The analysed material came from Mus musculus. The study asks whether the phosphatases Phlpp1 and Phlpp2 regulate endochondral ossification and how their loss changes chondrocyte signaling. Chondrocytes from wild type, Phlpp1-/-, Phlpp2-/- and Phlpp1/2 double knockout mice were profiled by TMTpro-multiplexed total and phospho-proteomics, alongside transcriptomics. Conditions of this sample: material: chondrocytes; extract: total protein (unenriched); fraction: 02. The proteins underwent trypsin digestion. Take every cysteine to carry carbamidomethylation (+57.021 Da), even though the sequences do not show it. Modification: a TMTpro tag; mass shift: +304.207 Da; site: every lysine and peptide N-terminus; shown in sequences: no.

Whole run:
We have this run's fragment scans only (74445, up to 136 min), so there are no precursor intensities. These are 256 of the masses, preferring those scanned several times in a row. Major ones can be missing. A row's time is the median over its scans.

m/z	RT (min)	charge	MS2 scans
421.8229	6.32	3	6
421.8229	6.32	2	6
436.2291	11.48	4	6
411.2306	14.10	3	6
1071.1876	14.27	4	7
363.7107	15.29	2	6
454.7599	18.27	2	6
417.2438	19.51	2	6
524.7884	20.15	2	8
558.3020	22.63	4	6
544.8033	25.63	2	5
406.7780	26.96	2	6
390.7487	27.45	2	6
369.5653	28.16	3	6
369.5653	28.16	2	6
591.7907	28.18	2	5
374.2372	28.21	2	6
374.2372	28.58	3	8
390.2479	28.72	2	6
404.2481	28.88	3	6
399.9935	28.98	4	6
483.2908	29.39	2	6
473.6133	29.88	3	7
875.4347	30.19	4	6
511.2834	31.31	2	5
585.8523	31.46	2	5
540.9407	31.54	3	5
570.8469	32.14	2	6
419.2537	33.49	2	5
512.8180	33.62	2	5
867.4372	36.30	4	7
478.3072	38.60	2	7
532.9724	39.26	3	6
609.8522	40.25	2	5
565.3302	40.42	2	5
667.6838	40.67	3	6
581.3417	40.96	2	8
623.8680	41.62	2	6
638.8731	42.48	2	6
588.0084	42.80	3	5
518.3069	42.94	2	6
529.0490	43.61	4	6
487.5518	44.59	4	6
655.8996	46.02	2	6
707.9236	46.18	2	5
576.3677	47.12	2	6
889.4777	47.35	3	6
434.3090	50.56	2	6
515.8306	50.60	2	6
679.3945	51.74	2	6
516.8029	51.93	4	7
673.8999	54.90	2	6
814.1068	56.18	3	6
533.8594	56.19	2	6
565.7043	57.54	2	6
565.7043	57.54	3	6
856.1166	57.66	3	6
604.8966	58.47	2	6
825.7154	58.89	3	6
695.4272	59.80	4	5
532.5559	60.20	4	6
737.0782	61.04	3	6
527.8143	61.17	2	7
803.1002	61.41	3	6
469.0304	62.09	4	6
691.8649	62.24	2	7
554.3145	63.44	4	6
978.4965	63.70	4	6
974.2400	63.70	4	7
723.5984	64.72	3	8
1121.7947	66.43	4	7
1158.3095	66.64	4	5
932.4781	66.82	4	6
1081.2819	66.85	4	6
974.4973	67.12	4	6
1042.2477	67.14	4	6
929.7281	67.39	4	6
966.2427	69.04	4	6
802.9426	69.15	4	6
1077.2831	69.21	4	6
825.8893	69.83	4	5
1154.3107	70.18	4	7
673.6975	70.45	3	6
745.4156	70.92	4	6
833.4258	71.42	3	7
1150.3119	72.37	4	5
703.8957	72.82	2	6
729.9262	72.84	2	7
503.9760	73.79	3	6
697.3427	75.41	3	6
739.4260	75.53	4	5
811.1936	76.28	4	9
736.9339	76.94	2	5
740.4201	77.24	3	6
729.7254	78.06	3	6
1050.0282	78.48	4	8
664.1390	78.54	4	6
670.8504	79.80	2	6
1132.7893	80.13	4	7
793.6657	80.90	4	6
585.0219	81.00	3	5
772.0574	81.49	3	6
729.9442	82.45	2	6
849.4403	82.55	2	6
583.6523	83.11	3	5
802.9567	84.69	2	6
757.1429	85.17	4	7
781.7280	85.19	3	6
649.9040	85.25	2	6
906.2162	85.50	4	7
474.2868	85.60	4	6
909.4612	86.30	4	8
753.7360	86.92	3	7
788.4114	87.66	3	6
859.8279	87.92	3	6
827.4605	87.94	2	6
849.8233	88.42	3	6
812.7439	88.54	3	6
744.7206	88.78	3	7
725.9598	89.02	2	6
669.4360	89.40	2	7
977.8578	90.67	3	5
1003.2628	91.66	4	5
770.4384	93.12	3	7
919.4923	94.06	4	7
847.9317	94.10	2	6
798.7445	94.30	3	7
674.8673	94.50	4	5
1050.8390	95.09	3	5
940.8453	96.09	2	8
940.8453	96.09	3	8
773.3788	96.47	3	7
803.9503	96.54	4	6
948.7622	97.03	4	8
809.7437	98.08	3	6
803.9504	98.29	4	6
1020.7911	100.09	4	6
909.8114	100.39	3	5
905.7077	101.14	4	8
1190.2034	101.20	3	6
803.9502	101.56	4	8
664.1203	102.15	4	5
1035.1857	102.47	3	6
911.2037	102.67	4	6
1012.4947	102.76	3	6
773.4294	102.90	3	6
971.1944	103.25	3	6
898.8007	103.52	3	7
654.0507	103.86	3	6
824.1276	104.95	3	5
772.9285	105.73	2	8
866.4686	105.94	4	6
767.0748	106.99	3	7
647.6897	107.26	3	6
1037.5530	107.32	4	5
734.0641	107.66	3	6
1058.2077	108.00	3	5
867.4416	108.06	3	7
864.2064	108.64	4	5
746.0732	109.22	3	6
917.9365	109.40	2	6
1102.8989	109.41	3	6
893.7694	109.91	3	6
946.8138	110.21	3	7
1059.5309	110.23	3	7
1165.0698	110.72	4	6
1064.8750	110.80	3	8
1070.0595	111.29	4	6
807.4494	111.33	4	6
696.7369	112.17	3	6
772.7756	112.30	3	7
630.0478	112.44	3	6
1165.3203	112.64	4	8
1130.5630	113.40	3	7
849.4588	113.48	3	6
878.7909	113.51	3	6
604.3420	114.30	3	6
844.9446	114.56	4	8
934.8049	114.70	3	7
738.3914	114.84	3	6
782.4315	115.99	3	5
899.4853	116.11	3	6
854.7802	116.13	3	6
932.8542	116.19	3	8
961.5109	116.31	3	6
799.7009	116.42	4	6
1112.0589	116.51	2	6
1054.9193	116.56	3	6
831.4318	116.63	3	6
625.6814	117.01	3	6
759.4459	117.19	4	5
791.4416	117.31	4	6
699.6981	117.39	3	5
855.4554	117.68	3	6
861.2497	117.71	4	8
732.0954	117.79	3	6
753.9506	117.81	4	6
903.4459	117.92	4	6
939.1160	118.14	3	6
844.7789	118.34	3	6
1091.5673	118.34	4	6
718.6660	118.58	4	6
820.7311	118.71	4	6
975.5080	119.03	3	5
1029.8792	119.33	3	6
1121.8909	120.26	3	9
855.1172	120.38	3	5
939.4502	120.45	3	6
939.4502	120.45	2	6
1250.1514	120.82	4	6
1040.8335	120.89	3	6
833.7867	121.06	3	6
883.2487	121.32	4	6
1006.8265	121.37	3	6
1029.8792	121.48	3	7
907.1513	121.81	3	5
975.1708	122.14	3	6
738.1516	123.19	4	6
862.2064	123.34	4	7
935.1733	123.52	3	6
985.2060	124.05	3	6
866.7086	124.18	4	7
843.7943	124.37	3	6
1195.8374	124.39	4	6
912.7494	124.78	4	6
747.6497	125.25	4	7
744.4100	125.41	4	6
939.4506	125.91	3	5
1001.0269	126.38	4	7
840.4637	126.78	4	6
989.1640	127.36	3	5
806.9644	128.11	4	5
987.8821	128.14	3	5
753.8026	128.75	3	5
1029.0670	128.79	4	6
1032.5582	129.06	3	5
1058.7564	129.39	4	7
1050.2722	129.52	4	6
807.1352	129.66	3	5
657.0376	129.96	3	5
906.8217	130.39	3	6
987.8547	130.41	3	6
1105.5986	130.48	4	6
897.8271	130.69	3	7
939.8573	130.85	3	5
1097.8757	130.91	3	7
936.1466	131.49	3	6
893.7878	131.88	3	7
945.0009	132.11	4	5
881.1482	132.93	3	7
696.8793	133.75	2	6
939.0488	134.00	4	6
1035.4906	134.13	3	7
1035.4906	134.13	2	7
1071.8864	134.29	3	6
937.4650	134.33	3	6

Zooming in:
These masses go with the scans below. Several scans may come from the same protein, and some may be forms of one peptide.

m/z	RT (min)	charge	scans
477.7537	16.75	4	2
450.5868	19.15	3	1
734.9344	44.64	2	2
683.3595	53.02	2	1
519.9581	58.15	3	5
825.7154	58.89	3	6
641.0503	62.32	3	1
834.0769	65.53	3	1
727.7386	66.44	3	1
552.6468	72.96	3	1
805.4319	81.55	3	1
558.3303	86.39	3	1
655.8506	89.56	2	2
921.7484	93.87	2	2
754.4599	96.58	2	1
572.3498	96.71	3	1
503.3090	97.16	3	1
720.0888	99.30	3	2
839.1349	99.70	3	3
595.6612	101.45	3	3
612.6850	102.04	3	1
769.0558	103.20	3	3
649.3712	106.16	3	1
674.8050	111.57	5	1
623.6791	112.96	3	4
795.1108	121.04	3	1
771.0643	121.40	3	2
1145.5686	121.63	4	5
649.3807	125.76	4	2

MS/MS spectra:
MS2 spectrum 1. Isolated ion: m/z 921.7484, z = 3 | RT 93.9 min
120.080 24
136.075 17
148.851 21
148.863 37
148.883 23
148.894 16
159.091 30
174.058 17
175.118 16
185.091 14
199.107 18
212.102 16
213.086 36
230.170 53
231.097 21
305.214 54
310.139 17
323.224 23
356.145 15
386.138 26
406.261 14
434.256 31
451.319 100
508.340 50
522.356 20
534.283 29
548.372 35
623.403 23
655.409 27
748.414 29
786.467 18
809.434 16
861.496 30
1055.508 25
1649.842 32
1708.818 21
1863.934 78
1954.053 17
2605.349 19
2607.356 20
Ranking: unidentified

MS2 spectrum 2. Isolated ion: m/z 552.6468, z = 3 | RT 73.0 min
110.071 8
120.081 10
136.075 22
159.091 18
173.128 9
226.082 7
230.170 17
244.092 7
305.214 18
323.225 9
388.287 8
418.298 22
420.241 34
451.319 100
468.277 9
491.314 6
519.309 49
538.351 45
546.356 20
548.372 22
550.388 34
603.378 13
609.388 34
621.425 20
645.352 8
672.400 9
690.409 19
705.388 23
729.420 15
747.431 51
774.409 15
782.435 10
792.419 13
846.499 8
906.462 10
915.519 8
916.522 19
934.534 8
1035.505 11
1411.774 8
Ranking:
- DVWSNEAVK: very high
From: UBX domain-containing protein 7 (Ubxn7, Q6P5G6)
Fragment ions:
Imm-W	159.091
internal-NE-H2O	226.082
internal-NE	244.092
tag ion	305.214
b1	420.241
y1	451.319
a2	491.314
b2	519.309
y2	550.388
y3	621.425
b3	705.388
b4-H2O	774.409
b4	792.419
y5-H2O	846.499
b5	906.462
b6	1035.505
Further peaks fit a co-eluting peptide: LQGSGVSLASK [z=3] - y2 538.351, b2 546.356, b3 603.378, y3 609.388, b4 690.409, b5 747.431

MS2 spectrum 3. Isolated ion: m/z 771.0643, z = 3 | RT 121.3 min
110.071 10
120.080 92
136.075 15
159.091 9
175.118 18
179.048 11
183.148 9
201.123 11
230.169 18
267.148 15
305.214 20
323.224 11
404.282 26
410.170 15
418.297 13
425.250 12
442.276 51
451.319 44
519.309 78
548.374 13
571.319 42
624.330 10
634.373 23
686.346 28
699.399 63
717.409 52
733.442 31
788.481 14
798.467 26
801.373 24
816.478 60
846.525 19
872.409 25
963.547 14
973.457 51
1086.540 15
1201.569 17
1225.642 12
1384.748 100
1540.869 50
Ranking:
- VN[+0.9840]PTVFFDITADDEPLGR: very high
From: Peptidyl-prolyl cis-trans isomerase A (Ppia, P17742)
Fragment ions:
Imm-F	120.080
y1	175.118
internal-TV	201.123
tag ion	305.214
b1	404.282
internal-FFD	410.170
y4-NH3	425.250
y4	442.276
b2	519.309
y5	571.319
y6	686.346
b4-H2O	699.399
b4	717.409
a5	788.481
b5-H2O	798.467
y7	801.373
b5	816.478
y8	872.409
b6	963.547
y9	973.457
y10	1086.540
y11	1201.569
b8	1225.642

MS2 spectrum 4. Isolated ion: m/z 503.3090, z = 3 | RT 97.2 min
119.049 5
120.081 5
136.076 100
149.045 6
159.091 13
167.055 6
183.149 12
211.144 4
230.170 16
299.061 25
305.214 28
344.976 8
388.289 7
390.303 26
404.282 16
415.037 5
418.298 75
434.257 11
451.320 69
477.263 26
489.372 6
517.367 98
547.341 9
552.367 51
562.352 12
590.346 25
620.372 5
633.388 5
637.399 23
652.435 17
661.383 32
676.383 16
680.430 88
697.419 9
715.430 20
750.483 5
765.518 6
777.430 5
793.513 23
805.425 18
Ranking:
- GDLAPLWK: very high
From: Regulator of nonsense transcripts 1 (Upf1, Q9EPU0)
Fragment ions:
Imm-W	159.091
tag ion	305.214
y1	451.320
b2	477.263
a3	562.352
b3	590.346
y2-NH3	620.372
a4	633.388
y2	637.399
b4	661.383
y3	750.483

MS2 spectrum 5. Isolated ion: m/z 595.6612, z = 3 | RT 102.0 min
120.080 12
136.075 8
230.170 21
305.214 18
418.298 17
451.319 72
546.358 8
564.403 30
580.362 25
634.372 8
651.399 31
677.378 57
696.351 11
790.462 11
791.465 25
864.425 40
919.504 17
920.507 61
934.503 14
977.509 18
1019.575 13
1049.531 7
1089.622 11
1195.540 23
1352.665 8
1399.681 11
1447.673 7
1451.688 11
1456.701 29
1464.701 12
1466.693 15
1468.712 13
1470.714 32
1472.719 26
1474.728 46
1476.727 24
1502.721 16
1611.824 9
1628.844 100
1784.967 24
Ranking:
- FEDENFILK with a sodium ion in place of a proton (+21.982 Da); the site is not settled: low
From: Peptidyl-prolyl cis-trans isomerase A (Ppia, P17742), if the peptide is right
Fragment ions:
Imm-F	120.080
tag ion	305.214
y1	451.319
y2	564.403
b3	696.351
y6	1089.622
precursor	1784.967

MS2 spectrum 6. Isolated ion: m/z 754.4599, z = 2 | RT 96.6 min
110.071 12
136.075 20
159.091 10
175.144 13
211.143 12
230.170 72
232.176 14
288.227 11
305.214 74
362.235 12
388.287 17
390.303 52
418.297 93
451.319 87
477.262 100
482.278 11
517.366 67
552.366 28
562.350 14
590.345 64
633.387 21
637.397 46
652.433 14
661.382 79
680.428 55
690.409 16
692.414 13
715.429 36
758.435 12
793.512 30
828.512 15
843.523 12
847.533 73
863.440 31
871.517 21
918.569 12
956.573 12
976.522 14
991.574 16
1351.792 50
The same neutral mass as scan 4, in a different charge state. The peaks in common include that scan's b2, b3, b4, y1 and y2.
Ranking:
- GDLAPLWK: very high
From: Regulator of nonsense transcripts 1 (Upf1, Q9EPU0)
Fragment ions:
Imm-W	159.091
tag ion	305.214
b1	362.235
y1	451.319
b2	477.262
a3	562.350
b3	590.345
a4	633.387
y2	637.397
b4	661.382
b5	758.435
a6	843.523
y4	847.533
b6	871.517
y5	918.569
Further peaks fit a co-eluting peptide: IVYLYTK [z=2] - b2 517.366, y2 552.366, b3 680.428, y3 715.429, b4 793.512, y4 828.512, b5 956.573, y5 991.574

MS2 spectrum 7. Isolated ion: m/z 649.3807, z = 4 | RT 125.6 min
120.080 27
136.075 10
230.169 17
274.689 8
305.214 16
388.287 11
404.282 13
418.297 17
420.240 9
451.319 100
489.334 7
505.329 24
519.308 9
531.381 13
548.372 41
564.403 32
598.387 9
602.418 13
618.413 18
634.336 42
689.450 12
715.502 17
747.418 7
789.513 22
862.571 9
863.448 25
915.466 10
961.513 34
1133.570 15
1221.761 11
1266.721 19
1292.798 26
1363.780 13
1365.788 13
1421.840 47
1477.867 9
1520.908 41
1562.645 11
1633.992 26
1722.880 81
Ranking:
- DVDLDVLVEALRPVGTFK: very high
From: Coiled-coil domain containing 8 (Ccdc8, A0A991EPJ6)
Fragment ions:
Imm-F	120.080
tag ion	305.214
b1	420.240
y1	451.319
b2	519.308
y2	598.387
b3	634.336
b4	747.418
b6	961.513
y8	1221.761
y9	1292.798
y10	1421.840
y11	1520.908
y12	1633.992

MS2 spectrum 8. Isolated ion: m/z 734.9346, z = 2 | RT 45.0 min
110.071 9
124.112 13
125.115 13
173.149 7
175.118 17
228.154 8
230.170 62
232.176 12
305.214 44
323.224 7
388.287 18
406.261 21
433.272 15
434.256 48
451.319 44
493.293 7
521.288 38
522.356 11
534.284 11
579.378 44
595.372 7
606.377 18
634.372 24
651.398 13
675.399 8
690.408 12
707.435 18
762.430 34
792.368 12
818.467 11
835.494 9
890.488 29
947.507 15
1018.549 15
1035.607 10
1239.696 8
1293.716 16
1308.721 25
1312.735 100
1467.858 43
Ranking:
- ESLQQGAK: very high
From: Signal transducer and transcription activator 6 (Stat6, P52633)
Fragment ions:
tag ion	305.214
a1	406.261
b1	434.256
y1	451.319
a2	493.293
b2	521.288
y2	522.356
y3	579.378
a3	606.377
b3	634.372
y4-NH3	690.408
y4	707.435
b4	762.430
y5-NH3	818.467
y5	835.494
b5	890.488
b6	947.507
b7	1018.549
y7	1035.607

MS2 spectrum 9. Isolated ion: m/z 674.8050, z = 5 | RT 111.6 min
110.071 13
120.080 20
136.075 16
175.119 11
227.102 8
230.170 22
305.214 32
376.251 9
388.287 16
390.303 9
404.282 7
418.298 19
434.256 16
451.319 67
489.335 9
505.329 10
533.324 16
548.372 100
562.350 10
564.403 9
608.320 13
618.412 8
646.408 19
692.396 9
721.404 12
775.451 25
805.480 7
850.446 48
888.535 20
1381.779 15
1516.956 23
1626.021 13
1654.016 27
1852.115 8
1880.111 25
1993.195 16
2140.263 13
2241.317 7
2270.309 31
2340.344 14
Ranking:
- EVIELPVKHPELFEALGIAQPK: very high
From: 26S proteasome regulatory subunit 8 (Psmc5, P62196)
Fragment ions:
Imm-H	110.071
Imm-F	120.080
internal-PE	227.102
tag ion	305.214
b1	434.256
y1	451.319
a2	505.329
b2	533.324
y2	548.372
a3	618.412
b3	646.408
b4	775.451
b5	888.535
b8	1516.956
a9	1626.021
b9	1654.016
a11	1852.115
b11	1880.111
b12	1993.195
b13	2140.263
b15	2340.344

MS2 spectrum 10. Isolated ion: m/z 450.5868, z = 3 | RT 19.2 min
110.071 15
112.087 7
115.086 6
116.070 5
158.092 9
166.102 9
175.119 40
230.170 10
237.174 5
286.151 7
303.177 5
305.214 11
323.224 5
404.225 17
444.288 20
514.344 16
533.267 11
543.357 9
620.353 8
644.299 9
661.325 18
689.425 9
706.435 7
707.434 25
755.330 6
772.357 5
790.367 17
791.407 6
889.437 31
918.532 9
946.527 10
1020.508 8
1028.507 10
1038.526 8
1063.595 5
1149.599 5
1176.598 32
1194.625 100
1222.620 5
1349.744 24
Ranking:
- RVEQETQR: very high
From: A-kinase anchor protein 9 (Akap9, Q70FJ1)
Fragment ions:
Imm-R-NH3	112.087
y1-NH3	158.092
y1	175.119
y2-NH3	286.151
y2	303.177
tag ion	305.214
y3	404.225
y4	533.267
b2-NH3	543.357
y5-NH3	644.299
y5	661.325
b3	689.425
y6-H2O	772.357
y6	790.367
y7	889.437
a5	918.532
b5	946.527
precursor	1349.744

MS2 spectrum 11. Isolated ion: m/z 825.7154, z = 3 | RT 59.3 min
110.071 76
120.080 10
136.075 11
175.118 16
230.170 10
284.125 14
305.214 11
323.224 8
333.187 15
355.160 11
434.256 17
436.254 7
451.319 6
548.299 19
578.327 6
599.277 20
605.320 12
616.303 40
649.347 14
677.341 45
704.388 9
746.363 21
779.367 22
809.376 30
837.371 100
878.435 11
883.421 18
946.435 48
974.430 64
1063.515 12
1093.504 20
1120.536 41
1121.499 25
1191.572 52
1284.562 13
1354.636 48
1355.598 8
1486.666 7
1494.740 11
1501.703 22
Ranking:
- ENECHFYAGGQVYPGEASR: very high
From: Peroxiredoxin-4 (Prdx4, O08807)
Fragment ions:
Imm-H	110.071
Imm-F	120.080
Imm-Y	136.075
y1	175.118
internal-PGE	284.125
tag ion	305.214
y3	333.187
internal-PGEA	355.160
b1	434.256
b2	548.299
y6-NH3	599.277
y6	616.303
a3	649.347
b3	677.341
y7	779.367
a4	809.376
b4	837.371
y8	878.435
a5	946.435
b5	974.430
y10	1063.515
a6	1093.504
y11	1120.536
b6	1121.499
y12	1191.572
b7	1284.562
y13	1354.636
b8	1355.598
y14	1501.703

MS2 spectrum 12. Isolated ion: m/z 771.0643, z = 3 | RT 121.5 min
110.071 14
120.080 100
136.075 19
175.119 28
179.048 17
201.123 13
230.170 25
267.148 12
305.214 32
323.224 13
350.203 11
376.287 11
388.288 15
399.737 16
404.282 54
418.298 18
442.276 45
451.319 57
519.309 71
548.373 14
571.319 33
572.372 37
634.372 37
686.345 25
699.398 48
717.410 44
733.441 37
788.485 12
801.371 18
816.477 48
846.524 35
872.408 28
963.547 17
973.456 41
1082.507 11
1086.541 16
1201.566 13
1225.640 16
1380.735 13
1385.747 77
The same precursor as scan 3 and at about the same time. Shared peaks include that scan's y4, y5, y6, y7, y8, y9, y10 and y11.
Ranking:
- VN[+0.9840]PTVFFDITADDEPLGR: very high
From: Peptidyl-prolyl cis-trans isomerase A (Ppia, P17742)
Fragment ions:
Imm-F	120.080
y1	175.119
internal-TV	201.123
tag ion	305.214
a1	376.287
b1	404.282
y4	442.276
b2	519.309
y5	571.319
y6	686.345
b4-H2O	699.398
b4	717.410
a5	788.485
y7	801.371
b5	816.477
y8	872.408
b6	963.547
y9	973.456
y10	1086.541
y11	1201.566
b8	1225.640

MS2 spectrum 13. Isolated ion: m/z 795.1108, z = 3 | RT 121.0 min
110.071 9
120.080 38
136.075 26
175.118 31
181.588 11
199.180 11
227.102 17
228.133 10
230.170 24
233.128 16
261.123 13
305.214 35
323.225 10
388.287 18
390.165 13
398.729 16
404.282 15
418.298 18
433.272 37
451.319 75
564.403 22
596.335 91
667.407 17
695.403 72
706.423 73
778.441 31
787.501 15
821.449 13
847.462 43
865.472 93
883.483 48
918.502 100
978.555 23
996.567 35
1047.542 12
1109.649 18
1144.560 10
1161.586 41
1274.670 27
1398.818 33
Ranking:
- QYVTSLLLNEPDGTFLLR: very high
From: Signal transducer and transcription activator 6 (Stat6, P52633)
Fragment ions:
Imm-F	120.080
Imm-Y	136.075
y1	175.118
internal-EP	227.102
internal-LN	228.133
tag ion	305.214
b1	433.272
b2	596.335
a3	667.407
b3	695.403
y6	706.423
b4-H2O	778.441
y7	821.449
b5-H2O	865.472
b5	883.483
y8	918.502
b6-H2O	978.555
b6	996.567
y9	1047.542
b7	1109.649
y10-NH3	1144.560
y10	1161.586
y11	1274.670

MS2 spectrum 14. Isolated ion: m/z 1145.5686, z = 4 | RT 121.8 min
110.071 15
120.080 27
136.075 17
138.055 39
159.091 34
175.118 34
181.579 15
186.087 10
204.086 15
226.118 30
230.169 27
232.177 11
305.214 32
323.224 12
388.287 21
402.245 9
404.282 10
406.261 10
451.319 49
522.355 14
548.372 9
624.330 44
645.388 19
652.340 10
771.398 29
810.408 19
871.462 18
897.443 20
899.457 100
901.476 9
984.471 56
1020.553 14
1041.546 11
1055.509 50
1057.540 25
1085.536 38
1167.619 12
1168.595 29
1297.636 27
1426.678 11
Ranking:
- GFDFQWPQPDKPMFFYVTQGQEEIASSGTSYLNR: high
From: Regulator of nonsense transcripts 1 (Upf1, Q9EPU0)
Fragment ions:
Imm-F	120.080
Imm-Y	136.075
Imm-W	159.091
y1	175.118
internal-QG	186.087
internal-PQ	226.118
tag ion	305.214
y3	402.245
b3	624.330
internal-PDK	645.388
y5	652.340
b4	771.398
y7	810.408
a5	871.462
y8	897.443
b5	899.457
y9	984.471
internal-PDKPMF	1020.553
y10	1055.509
a6	1057.540
b6	1085.536
y11	1168.595
y12	1297.636
y13	1426.678

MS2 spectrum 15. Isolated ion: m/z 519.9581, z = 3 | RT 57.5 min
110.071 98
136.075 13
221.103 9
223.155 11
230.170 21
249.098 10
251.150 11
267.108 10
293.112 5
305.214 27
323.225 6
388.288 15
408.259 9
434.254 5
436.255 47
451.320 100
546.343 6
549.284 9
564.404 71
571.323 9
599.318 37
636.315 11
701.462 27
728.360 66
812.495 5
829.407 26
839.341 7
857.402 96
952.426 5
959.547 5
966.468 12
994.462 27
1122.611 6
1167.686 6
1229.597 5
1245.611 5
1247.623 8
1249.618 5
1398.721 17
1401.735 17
Ranking:
- MYEEHLK: very high
From: Enhancer of rudimentary homolog (Erh, P84089)
Fragment ions:
Imm-H	110.071
Imm-Y	136.075
internal-HL-CO	223.155
internal-EH-H2O	249.098
internal-HL	251.150
internal-EH	267.108
internal-YE	293.112
tag ion	305.214
a1	408.259
b1	436.255
y1	451.320
y2	564.404
a2	571.323
b2	599.318
y3	701.462
b3	728.360
y4-H2O	812.495
a4	829.407
b4	857.402
y5	959.547
a5	966.468
b5	994.462
y6	1122.611

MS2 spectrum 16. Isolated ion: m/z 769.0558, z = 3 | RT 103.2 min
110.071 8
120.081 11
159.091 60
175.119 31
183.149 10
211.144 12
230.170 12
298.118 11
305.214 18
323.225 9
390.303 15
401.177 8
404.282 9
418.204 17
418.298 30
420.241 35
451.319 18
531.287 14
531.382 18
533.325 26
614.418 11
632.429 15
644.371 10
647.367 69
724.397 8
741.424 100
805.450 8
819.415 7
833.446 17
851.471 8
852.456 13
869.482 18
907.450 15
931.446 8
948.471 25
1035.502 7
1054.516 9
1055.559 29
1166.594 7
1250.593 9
Ranking:
- DINWDSSQWQPLIQDR: very high
From: Regulator of nonsense transcripts 1 (Upf1, Q9EPU0)
Fragment ions:
Imm-W	159.091
y1	175.119
internal-PL-CO	183.149
internal-PL	211.144
tag ion	305.214
y3-NH3	401.177
y3	418.204
b1	420.241
y4	531.287
b2	533.325
y5	644.371
b3	647.367
y6-NH3	724.397
y6	741.424
a4	805.450
b4	833.446
y7-H2O	851.471
y7-NH3	852.456
y7	869.482
b5-NH3	931.446
b5	948.471
b6	1035.502
y8	1055.559
y9-NH3	1166.594
b8	1250.593

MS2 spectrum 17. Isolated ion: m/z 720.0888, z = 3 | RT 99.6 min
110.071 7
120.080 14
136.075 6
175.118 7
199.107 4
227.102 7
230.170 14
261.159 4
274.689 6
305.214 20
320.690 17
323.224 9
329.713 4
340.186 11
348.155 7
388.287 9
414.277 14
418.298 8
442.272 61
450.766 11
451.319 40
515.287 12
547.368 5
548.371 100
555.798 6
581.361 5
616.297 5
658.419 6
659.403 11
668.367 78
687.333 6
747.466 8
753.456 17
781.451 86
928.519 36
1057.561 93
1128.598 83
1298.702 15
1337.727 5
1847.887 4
Relative to scan 9, this peptide measures about 1211.74 Da lighter. Shared peaks include that scan's y1 and y2. Moved by the same mass: scan 9's b9 to 442.272 (b1 here), b11 to 668.367 (b3 here), b12 to 781.451 (b4 here), b13 to 928.519 (b5 here), b15 to 1128.598 (b7 here).
Ranking:
- HPELFEALGIAQPK: very high
From: 26S proteasome regulatory subunit 8 (Psmc5, P62196)
Fragment ions:
Imm-H	110.071
Imm-F	120.080
internal-PE-CO	199.107
internal-PE	227.102
b2-H2O^2+	261.159
y2^2+	274.689
tag ion	305.214
internal-PEL	340.186
internal-FEA	348.155
a1	414.277
b1	442.272
y1	451.319
y2	548.371
b7-H2O^2+	555.798
internal-PELFE	616.297
y3-H2O	658.419
y3-NH3	659.403
b3	668.367
internal-PELFEA	687.333
y4	747.466
a4	753.456
b4	781.451
b5	928.519
b6	1057.561
b7	1128.598
b9	1298.702

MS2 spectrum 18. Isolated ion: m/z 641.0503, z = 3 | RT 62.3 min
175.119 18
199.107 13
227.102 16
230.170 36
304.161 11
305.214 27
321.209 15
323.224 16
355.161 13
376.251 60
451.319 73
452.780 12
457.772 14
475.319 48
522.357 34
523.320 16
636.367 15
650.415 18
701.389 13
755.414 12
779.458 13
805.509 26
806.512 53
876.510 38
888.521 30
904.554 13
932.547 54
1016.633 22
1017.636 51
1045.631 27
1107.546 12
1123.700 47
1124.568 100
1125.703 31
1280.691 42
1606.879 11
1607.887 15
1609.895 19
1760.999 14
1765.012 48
Ranking:
- REQITLPEQAK: very high
From: UBX domain-containing protein 7 (Ubxn7, Q6P5G6)
Fragment ions:
tag ion	305.214
internal-PEQ	355.161
y1	451.319
b5-H2O^2+	457.772
y2	522.357
b6^2+	523.320
b8^2+	636.367
y3	650.415
b3-NH3	701.389
y4	779.458
y5	876.510
a5	904.554
b5	932.547
a6	1017.636
b6	1045.631

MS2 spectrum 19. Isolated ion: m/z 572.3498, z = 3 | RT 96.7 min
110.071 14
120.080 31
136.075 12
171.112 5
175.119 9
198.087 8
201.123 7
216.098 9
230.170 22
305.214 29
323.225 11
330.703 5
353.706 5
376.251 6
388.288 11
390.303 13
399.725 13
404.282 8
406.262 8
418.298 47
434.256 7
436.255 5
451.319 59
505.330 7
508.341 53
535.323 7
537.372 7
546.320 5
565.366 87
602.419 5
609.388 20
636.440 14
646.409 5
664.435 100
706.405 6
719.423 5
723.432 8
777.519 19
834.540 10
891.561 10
Ranking:
- LFVIGGTNTGK: very high
From: WD repeat-containing protein 89 (Wdr89, Q9D0R9)
Fragment ions:
Imm-F	120.080
internal-IG	171.112
internal-TN-H2O	198.087
internal-TN	216.098
tag ion	305.214
y4-NH3^2+	353.706
a1	390.303
b1	418.298
y1	451.319
y2	508.341
a2	537.372
b2	565.366
y3	609.388
a3	636.440
b3	664.435
y4-NH3	706.405
y4	723.432
b4	777.519
b5	834.540
b6	891.561

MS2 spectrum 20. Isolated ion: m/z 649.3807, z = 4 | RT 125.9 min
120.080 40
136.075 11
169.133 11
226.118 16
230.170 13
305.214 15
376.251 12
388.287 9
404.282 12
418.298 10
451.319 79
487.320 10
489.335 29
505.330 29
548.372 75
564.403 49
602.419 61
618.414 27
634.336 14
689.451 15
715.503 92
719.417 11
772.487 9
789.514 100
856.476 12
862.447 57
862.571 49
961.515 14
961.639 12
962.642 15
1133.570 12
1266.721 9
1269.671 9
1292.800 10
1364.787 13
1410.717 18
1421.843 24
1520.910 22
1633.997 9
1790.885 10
Same precursor as scan 7 and at about the same time. The peaks in common include scan 7's b3, b6, y1, y9, y10, y11 and y12.
Ranking:
- DVDLDVLVEALRPVGTFK: high
From: Coiled-coil domain containing 8 (Ccdc8, A0A991EPJ6)
Fragment ions:
Imm-F	120.080
tag ion	305.214
y1	451.319
b3	634.336
b5	862.447
b6	961.515
y9	1292.800
y10	1421.843
y11	1520.910
y12	1633.997

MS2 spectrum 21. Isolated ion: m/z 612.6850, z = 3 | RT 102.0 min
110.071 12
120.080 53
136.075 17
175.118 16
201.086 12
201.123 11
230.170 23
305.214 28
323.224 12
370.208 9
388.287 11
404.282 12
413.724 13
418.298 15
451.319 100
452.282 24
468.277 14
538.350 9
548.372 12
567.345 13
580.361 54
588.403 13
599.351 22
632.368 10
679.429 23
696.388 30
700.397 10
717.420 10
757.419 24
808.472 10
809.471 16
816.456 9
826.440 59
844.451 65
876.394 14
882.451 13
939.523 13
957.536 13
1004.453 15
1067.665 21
Ranking:
- FFTGSLAEVEK: very high
From: E3 ubiquitin-protein ligase TRIM32 (Trim32, Q8CH72)
Fragment ions:
Imm-F	120.080
internal-AE	201.086
internal-SL	201.123
tag ion	305.214
y1	451.319
b1	452.282
y2	580.361
b2	599.351
y3	679.429
b3	700.397
b4	757.419
y4	808.472
a5	816.456
b5-H2O	826.440
b5	844.451
b6-H2O	939.523
b6	957.536

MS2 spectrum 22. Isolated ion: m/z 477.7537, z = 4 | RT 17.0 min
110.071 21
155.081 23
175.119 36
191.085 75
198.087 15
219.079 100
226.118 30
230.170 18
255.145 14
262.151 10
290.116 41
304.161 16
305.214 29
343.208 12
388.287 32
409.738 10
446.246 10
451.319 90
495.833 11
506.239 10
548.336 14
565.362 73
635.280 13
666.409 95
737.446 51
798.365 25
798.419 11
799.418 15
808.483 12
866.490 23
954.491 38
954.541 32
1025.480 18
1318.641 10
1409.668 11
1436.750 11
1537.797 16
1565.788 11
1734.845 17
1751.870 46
Ranking:
- REHRPPCAQEAPR: high
From: Sequestosome-1 (Sqstm1, Q64337)
Fragment ions:
Imm-H	110.071
y1	175.119
y2-NH3	255.145
tag ion	305.214
y3	343.208
b4-NH3	866.490
y9	1025.480
y11	1318.641
b9	1436.750
a10	1537.797
b10	1565.788

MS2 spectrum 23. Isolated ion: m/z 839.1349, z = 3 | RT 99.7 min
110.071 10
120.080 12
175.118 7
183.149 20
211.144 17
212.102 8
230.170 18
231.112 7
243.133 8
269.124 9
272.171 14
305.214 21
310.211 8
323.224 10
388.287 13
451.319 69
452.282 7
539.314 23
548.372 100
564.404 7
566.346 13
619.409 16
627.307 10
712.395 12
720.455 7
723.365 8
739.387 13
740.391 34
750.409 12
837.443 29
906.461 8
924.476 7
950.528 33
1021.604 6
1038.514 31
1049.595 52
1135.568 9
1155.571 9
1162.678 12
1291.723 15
Ranking: unknown
Several fragments fit a peptide of similar m/z: FSPNSSNPIIVSCGWDK [z=3] - y1 451.319, b2 539.314, y2 566.346, b4 750.409, b5 837.443, b6 924.476, b7 1038.514, b8 1135.568, y7 1155.571

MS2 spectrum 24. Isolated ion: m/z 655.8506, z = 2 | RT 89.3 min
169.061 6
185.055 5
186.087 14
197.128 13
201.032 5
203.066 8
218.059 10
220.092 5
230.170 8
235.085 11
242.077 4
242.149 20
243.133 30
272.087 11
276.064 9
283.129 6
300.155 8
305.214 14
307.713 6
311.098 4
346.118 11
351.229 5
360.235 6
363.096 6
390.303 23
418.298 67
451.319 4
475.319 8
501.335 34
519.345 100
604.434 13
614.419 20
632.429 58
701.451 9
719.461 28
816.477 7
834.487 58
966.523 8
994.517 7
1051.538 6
Ranking:
- ITISDCGQL: very high
From: Peptidyl-prolyl cis-trans isomerase A (Ppia, P17742)
Fragment ions:
internal-SD-H2O	185.055
internal-GQ	186.087
internal-SD	203.066
internal-CG	218.059
y2-H2O	242.149
y2-NH3	243.133
internal-DC	276.064
y3-NH3	300.155
tag ion	305.214
internal-CGQ	346.118
internal-SDC	363.096
a1	390.303
b1	418.298
b2-H2O	501.335
b2	519.345
a3	604.434
b3-H2O	614.419
b3	632.429
b4-H2O	701.451
b4	719.461
b5-H2O	816.477
b5	834.487
a6	966.523
b6	994.517
b7	1051.538

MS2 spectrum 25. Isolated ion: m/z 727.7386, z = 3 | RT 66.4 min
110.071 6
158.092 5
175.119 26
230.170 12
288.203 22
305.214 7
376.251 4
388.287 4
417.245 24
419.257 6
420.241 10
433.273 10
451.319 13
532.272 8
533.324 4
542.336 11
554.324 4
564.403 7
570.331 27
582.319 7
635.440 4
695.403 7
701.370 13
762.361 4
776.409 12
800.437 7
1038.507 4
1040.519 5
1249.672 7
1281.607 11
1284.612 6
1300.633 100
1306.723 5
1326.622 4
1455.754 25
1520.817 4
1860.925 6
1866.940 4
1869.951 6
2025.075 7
Ranking:
- DIQDVNVEEEKVR: high
From: Cytochrome b-245 chaperone 1 (Cybc1, Q3TYS2)
Fragment ions:
y1-NH3	158.092
y1	175.119
tag ion	305.214
b1	420.241
b2	533.324
b4	776.409
y8	1306.723
y10	1520.817
Further peaks fit a co-eluting peptide: AGHMVPSDQGEMALK [z=3] - b2 433.273, y1 451.319, y2 564.403, b3 570.331, y3 635.440, b4 701.370, b5 800.437

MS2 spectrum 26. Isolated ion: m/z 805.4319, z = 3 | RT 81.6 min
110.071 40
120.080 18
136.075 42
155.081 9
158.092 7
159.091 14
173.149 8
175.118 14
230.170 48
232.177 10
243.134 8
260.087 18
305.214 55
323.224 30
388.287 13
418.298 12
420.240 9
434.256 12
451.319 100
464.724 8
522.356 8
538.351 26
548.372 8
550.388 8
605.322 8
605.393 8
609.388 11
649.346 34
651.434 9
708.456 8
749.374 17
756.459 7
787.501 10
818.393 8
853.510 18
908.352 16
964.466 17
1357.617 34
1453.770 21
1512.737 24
Ranking:
- GQDGSSQIENIQPFSAK: very high
From: Signal transducer and transcription activator 6 (Stat6, P52633)
Fragment ions:
Imm-F	120.080
internal-DGS	260.087
tag ion	305.214
y1	451.319
y2	522.356
b3	605.322
y3	609.388
b5	749.374
y4	756.459
b6-H2O	818.393
y5	853.510
b7	964.466

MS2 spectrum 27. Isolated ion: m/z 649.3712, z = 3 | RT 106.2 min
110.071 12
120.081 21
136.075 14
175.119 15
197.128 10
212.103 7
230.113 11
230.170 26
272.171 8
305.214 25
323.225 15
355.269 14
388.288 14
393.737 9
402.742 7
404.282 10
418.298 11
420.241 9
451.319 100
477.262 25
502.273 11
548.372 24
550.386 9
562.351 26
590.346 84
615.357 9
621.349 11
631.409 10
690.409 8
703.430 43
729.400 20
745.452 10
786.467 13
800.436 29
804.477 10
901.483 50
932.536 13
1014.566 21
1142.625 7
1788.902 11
Ranking:
- DGIITQLTANLQQAR: very high
From: A-kinase anchor protein 9 (Akap9, Q70FJ1)
Fragment ions:
y1	175.119
internal-TQ-H2O	212.103
internal-TQ	230.113
tag ion	305.214
b1	420.241
b2	477.262
y4	502.273
a3	562.351
b3	590.346
y5	615.357
b4	703.430
y6	729.400
b5-H2O	786.467
y7	800.436
b5	804.477
y8	901.483
b6	932.536
y9	1014.566
y10	1142.625

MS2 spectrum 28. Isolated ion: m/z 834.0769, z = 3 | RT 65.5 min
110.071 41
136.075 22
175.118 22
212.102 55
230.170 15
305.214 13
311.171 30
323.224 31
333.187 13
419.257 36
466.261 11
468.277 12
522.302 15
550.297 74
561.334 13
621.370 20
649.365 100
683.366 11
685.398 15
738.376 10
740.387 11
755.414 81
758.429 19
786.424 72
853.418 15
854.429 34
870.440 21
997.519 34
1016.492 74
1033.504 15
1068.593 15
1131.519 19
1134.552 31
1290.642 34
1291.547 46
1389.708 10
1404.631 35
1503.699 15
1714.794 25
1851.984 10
Ranking:
- NMVHPNVICDGCNGPVVGTR: very high
From: Sequestosome-1 (Sqstm1, Q64337)
Fragment ions:
Imm-H	110.071
y1	175.118
internal-PN	212.102
tag ion	305.214
internal-PNV	311.171
y3	333.187
b1	419.257
a2	522.302
b2	550.297
a3	621.370
b3	649.365
y7	685.398
a4	758.429
b4	786.424
b6	997.519
y10	1016.492
y11	1131.519
y12	1291.547
y13	1404.631
y14	1503.699
y16	1714.794

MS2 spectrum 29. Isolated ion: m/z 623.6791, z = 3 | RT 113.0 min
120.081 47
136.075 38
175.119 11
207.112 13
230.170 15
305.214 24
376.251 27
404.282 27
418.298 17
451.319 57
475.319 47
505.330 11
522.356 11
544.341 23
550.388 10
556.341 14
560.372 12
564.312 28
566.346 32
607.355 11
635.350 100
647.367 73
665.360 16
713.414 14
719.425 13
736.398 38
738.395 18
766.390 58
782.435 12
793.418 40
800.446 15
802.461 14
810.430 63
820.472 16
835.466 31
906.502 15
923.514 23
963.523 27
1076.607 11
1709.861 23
Ranking:
- VCTQLQVLTEAFR: very high
From: Peflin (Pef1, Q8BFY6)
Fragment ions:
Imm-F	120.081
y1	175.119
tag ion	305.214
b1	404.282
b2	564.312
b3	665.360
y6	736.398
b4	793.418
y7	835.466
b5	906.502
y8	963.523
y9	1076.607

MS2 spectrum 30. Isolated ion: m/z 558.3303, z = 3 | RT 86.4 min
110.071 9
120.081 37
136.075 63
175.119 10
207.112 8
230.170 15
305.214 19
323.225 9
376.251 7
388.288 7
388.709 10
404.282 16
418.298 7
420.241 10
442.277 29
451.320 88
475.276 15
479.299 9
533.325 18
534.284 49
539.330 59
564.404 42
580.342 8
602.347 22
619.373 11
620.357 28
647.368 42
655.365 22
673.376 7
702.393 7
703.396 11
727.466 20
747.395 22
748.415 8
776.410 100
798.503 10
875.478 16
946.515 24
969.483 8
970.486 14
Ranking:
- DNIEVAYLK: very high
From: Insulin-degrading enzyme (Ide, Q9JHR7)
Fragment ions:
Imm-Y	136.075
tag ion	305.214
b1	420.241
y1	451.320
b2	534.284
y2	564.404
a3	619.373
b3	647.368
y3	727.466
a4	748.415
b4	776.410
y4	798.503
b5	875.478
b6	946.515

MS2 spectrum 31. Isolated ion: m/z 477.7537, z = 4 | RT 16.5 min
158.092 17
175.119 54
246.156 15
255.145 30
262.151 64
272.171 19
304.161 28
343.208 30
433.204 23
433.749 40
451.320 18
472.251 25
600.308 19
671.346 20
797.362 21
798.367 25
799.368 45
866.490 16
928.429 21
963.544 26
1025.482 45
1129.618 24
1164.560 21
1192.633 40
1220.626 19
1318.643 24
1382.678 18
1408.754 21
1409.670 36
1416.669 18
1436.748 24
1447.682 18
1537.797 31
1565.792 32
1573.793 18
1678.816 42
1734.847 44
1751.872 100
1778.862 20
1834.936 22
Same precursor as scan 22. The peaks in common include scan 22's b9, b10, y1, y3, y9 and y11.
Ranking:
- REHRPPCAQEAPR: very high
From: Sequestosome-1 (Sqstm1, Q64337)
Fragment ions:
y1-NH3	158.092
y1	175.119
y2-NH3	255.145
y2	272.171
y3	343.208
b4-NH3^2+	433.749
y4	472.251
y5	600.308
y6	671.346
b4-NH3	866.490
y8	928.429
b5-NH3	963.544
y9	1025.482
y10-NH3	1164.560
b7-NH3	1220.626
y11	1318.643
a9	1408.754
b9	1436.748
y12	1447.682
a10	1537.797
b10	1565.792

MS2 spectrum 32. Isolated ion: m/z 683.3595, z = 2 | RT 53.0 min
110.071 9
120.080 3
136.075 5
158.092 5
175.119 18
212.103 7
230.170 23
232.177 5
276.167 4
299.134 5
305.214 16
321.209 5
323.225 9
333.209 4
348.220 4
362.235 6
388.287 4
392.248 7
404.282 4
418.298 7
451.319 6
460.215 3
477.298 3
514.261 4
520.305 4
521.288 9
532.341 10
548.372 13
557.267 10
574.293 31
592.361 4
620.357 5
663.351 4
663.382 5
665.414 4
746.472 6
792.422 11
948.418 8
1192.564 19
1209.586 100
Ranking:
- LNMEPNSTR: very high
From: Tumor-associated glycoprotein E4 (Pvr, Q60977)
Fragment ions:
y1-NH3	158.092
y1	175.119
y2	276.167
internal-PNS	299.134
tag ion	305.214
b1	418.298
y4-NH3	460.215
b2	532.341
y5-NH3	557.267
y5	574.293
b3	663.382
b4	792.422
y8	948.418

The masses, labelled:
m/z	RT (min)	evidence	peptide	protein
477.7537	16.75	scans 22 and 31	REHRPPCAQEAPR	Sqstm1
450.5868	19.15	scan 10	RVEQETQR	Akap9
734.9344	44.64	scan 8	ESLQQGAK	Stat6
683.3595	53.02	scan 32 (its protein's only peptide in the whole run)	LNMEPNSTR	Pvr (rests on one peptide)
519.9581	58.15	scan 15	MYEEHLK	Erh
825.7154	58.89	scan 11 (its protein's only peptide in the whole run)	ENECHFYAGGQVYPGEASR	Prdx4 (rests on one peptide)
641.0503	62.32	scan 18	REQITLPEQAK	Ubxn7
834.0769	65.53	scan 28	NMVHPNVICDGCNGPVVGTR	Sqstm1
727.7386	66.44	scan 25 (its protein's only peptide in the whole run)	DIQDVNVEEEKVR	Cybc1 (rests on one peptide)
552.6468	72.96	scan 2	DVWSNEAVK	Ubxn7
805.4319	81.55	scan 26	GQDGSSQIENIQPFSAK	Stat6
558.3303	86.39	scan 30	DNIEVAYLK	Ide
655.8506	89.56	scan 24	ITISDCGQL	Ppia
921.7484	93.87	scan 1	unassigned	-
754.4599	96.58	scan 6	GDLAPLWK	Upf1
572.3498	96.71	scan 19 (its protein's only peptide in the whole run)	LFVIGGTNTGK	Wdr89 (rests on one peptide)
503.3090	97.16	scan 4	GDLAPLWK	Upf1
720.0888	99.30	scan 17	HPELFEALGIAQPK	Psmc5
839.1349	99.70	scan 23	unassigned	-
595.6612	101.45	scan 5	FEDENFILK plus a sodium ion in place of a proton (+21.982 Da), site not determined (only a guess)	Ppia, if the peptide is right
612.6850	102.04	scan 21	FFTGSLAEVEK	Trim32
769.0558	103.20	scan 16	DINWDSSQWQPLIQDR	Upf1
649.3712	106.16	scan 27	DGIITQLTANLQQAR	Akap9
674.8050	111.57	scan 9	EVIELPVKHPELFEALGIAQPK	Psmc5
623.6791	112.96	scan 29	VCTQLQVLTEAFR	Pef1
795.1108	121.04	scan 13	QYVTSLLLNEPDGTFLLR	Stat6
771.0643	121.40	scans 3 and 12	VN[+0.9840]PTVFFDITADDEPLGR	Ppia
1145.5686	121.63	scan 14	GFDFQWPQPDKPMFFYVTQGQEEIASSGTSYLNR	Upf1
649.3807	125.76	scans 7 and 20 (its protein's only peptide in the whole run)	DVDLDVLVEALRPVGTFK	Ccdc8 (rests on one peptide)

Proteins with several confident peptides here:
- Scans 2 and 18: 2 peptides of UBX domain-containing protein 7 (Ubxn7, Q6P5G6). These scans cover residues 164-172 and 402-412 of its 467 residues.
- Scans 3, 12 and 24: 2 peptides of Peptidyl-prolyl cis-trans isomerase A (Ppia, P17742). These scans cover residues 2-19 and 156-164 of its 164 residues. Scan 5 may belong here too.
- Scans 4, 6, 14 and 16: 3 peptides of Regulator of nonsense transcripts 1 (Upf1, Q9EPU0). These scans cover residues 216-231, 374-381 and 740-773 of its 1124 residues.
- Scans 8, 13 and 26: 3 peptides of Signal transducer and transcription activator 6 (Stat6, P52633). These scans cover residues 149-156, 545-562 and 579-595 of its 837 residues.
- Scans 9 and 17: 2 peptides of 26S proteasome regulatory subunit 8 (Psmc5, P62196). These scans cover residues 163-184 of its 406 residues.
- Scans 10 and 27: 2 peptides of A-kinase anchor protein 9 (Akap9, Q70FJ1). These scans cover residues 190-204 and 400-407 of its 3797 residues.
- Scans 22, 28 and 31: 2 peptides of Sequestosome-1 (Sqstm1, Q64337). These scans cover residues 107-139 of its 442 residues.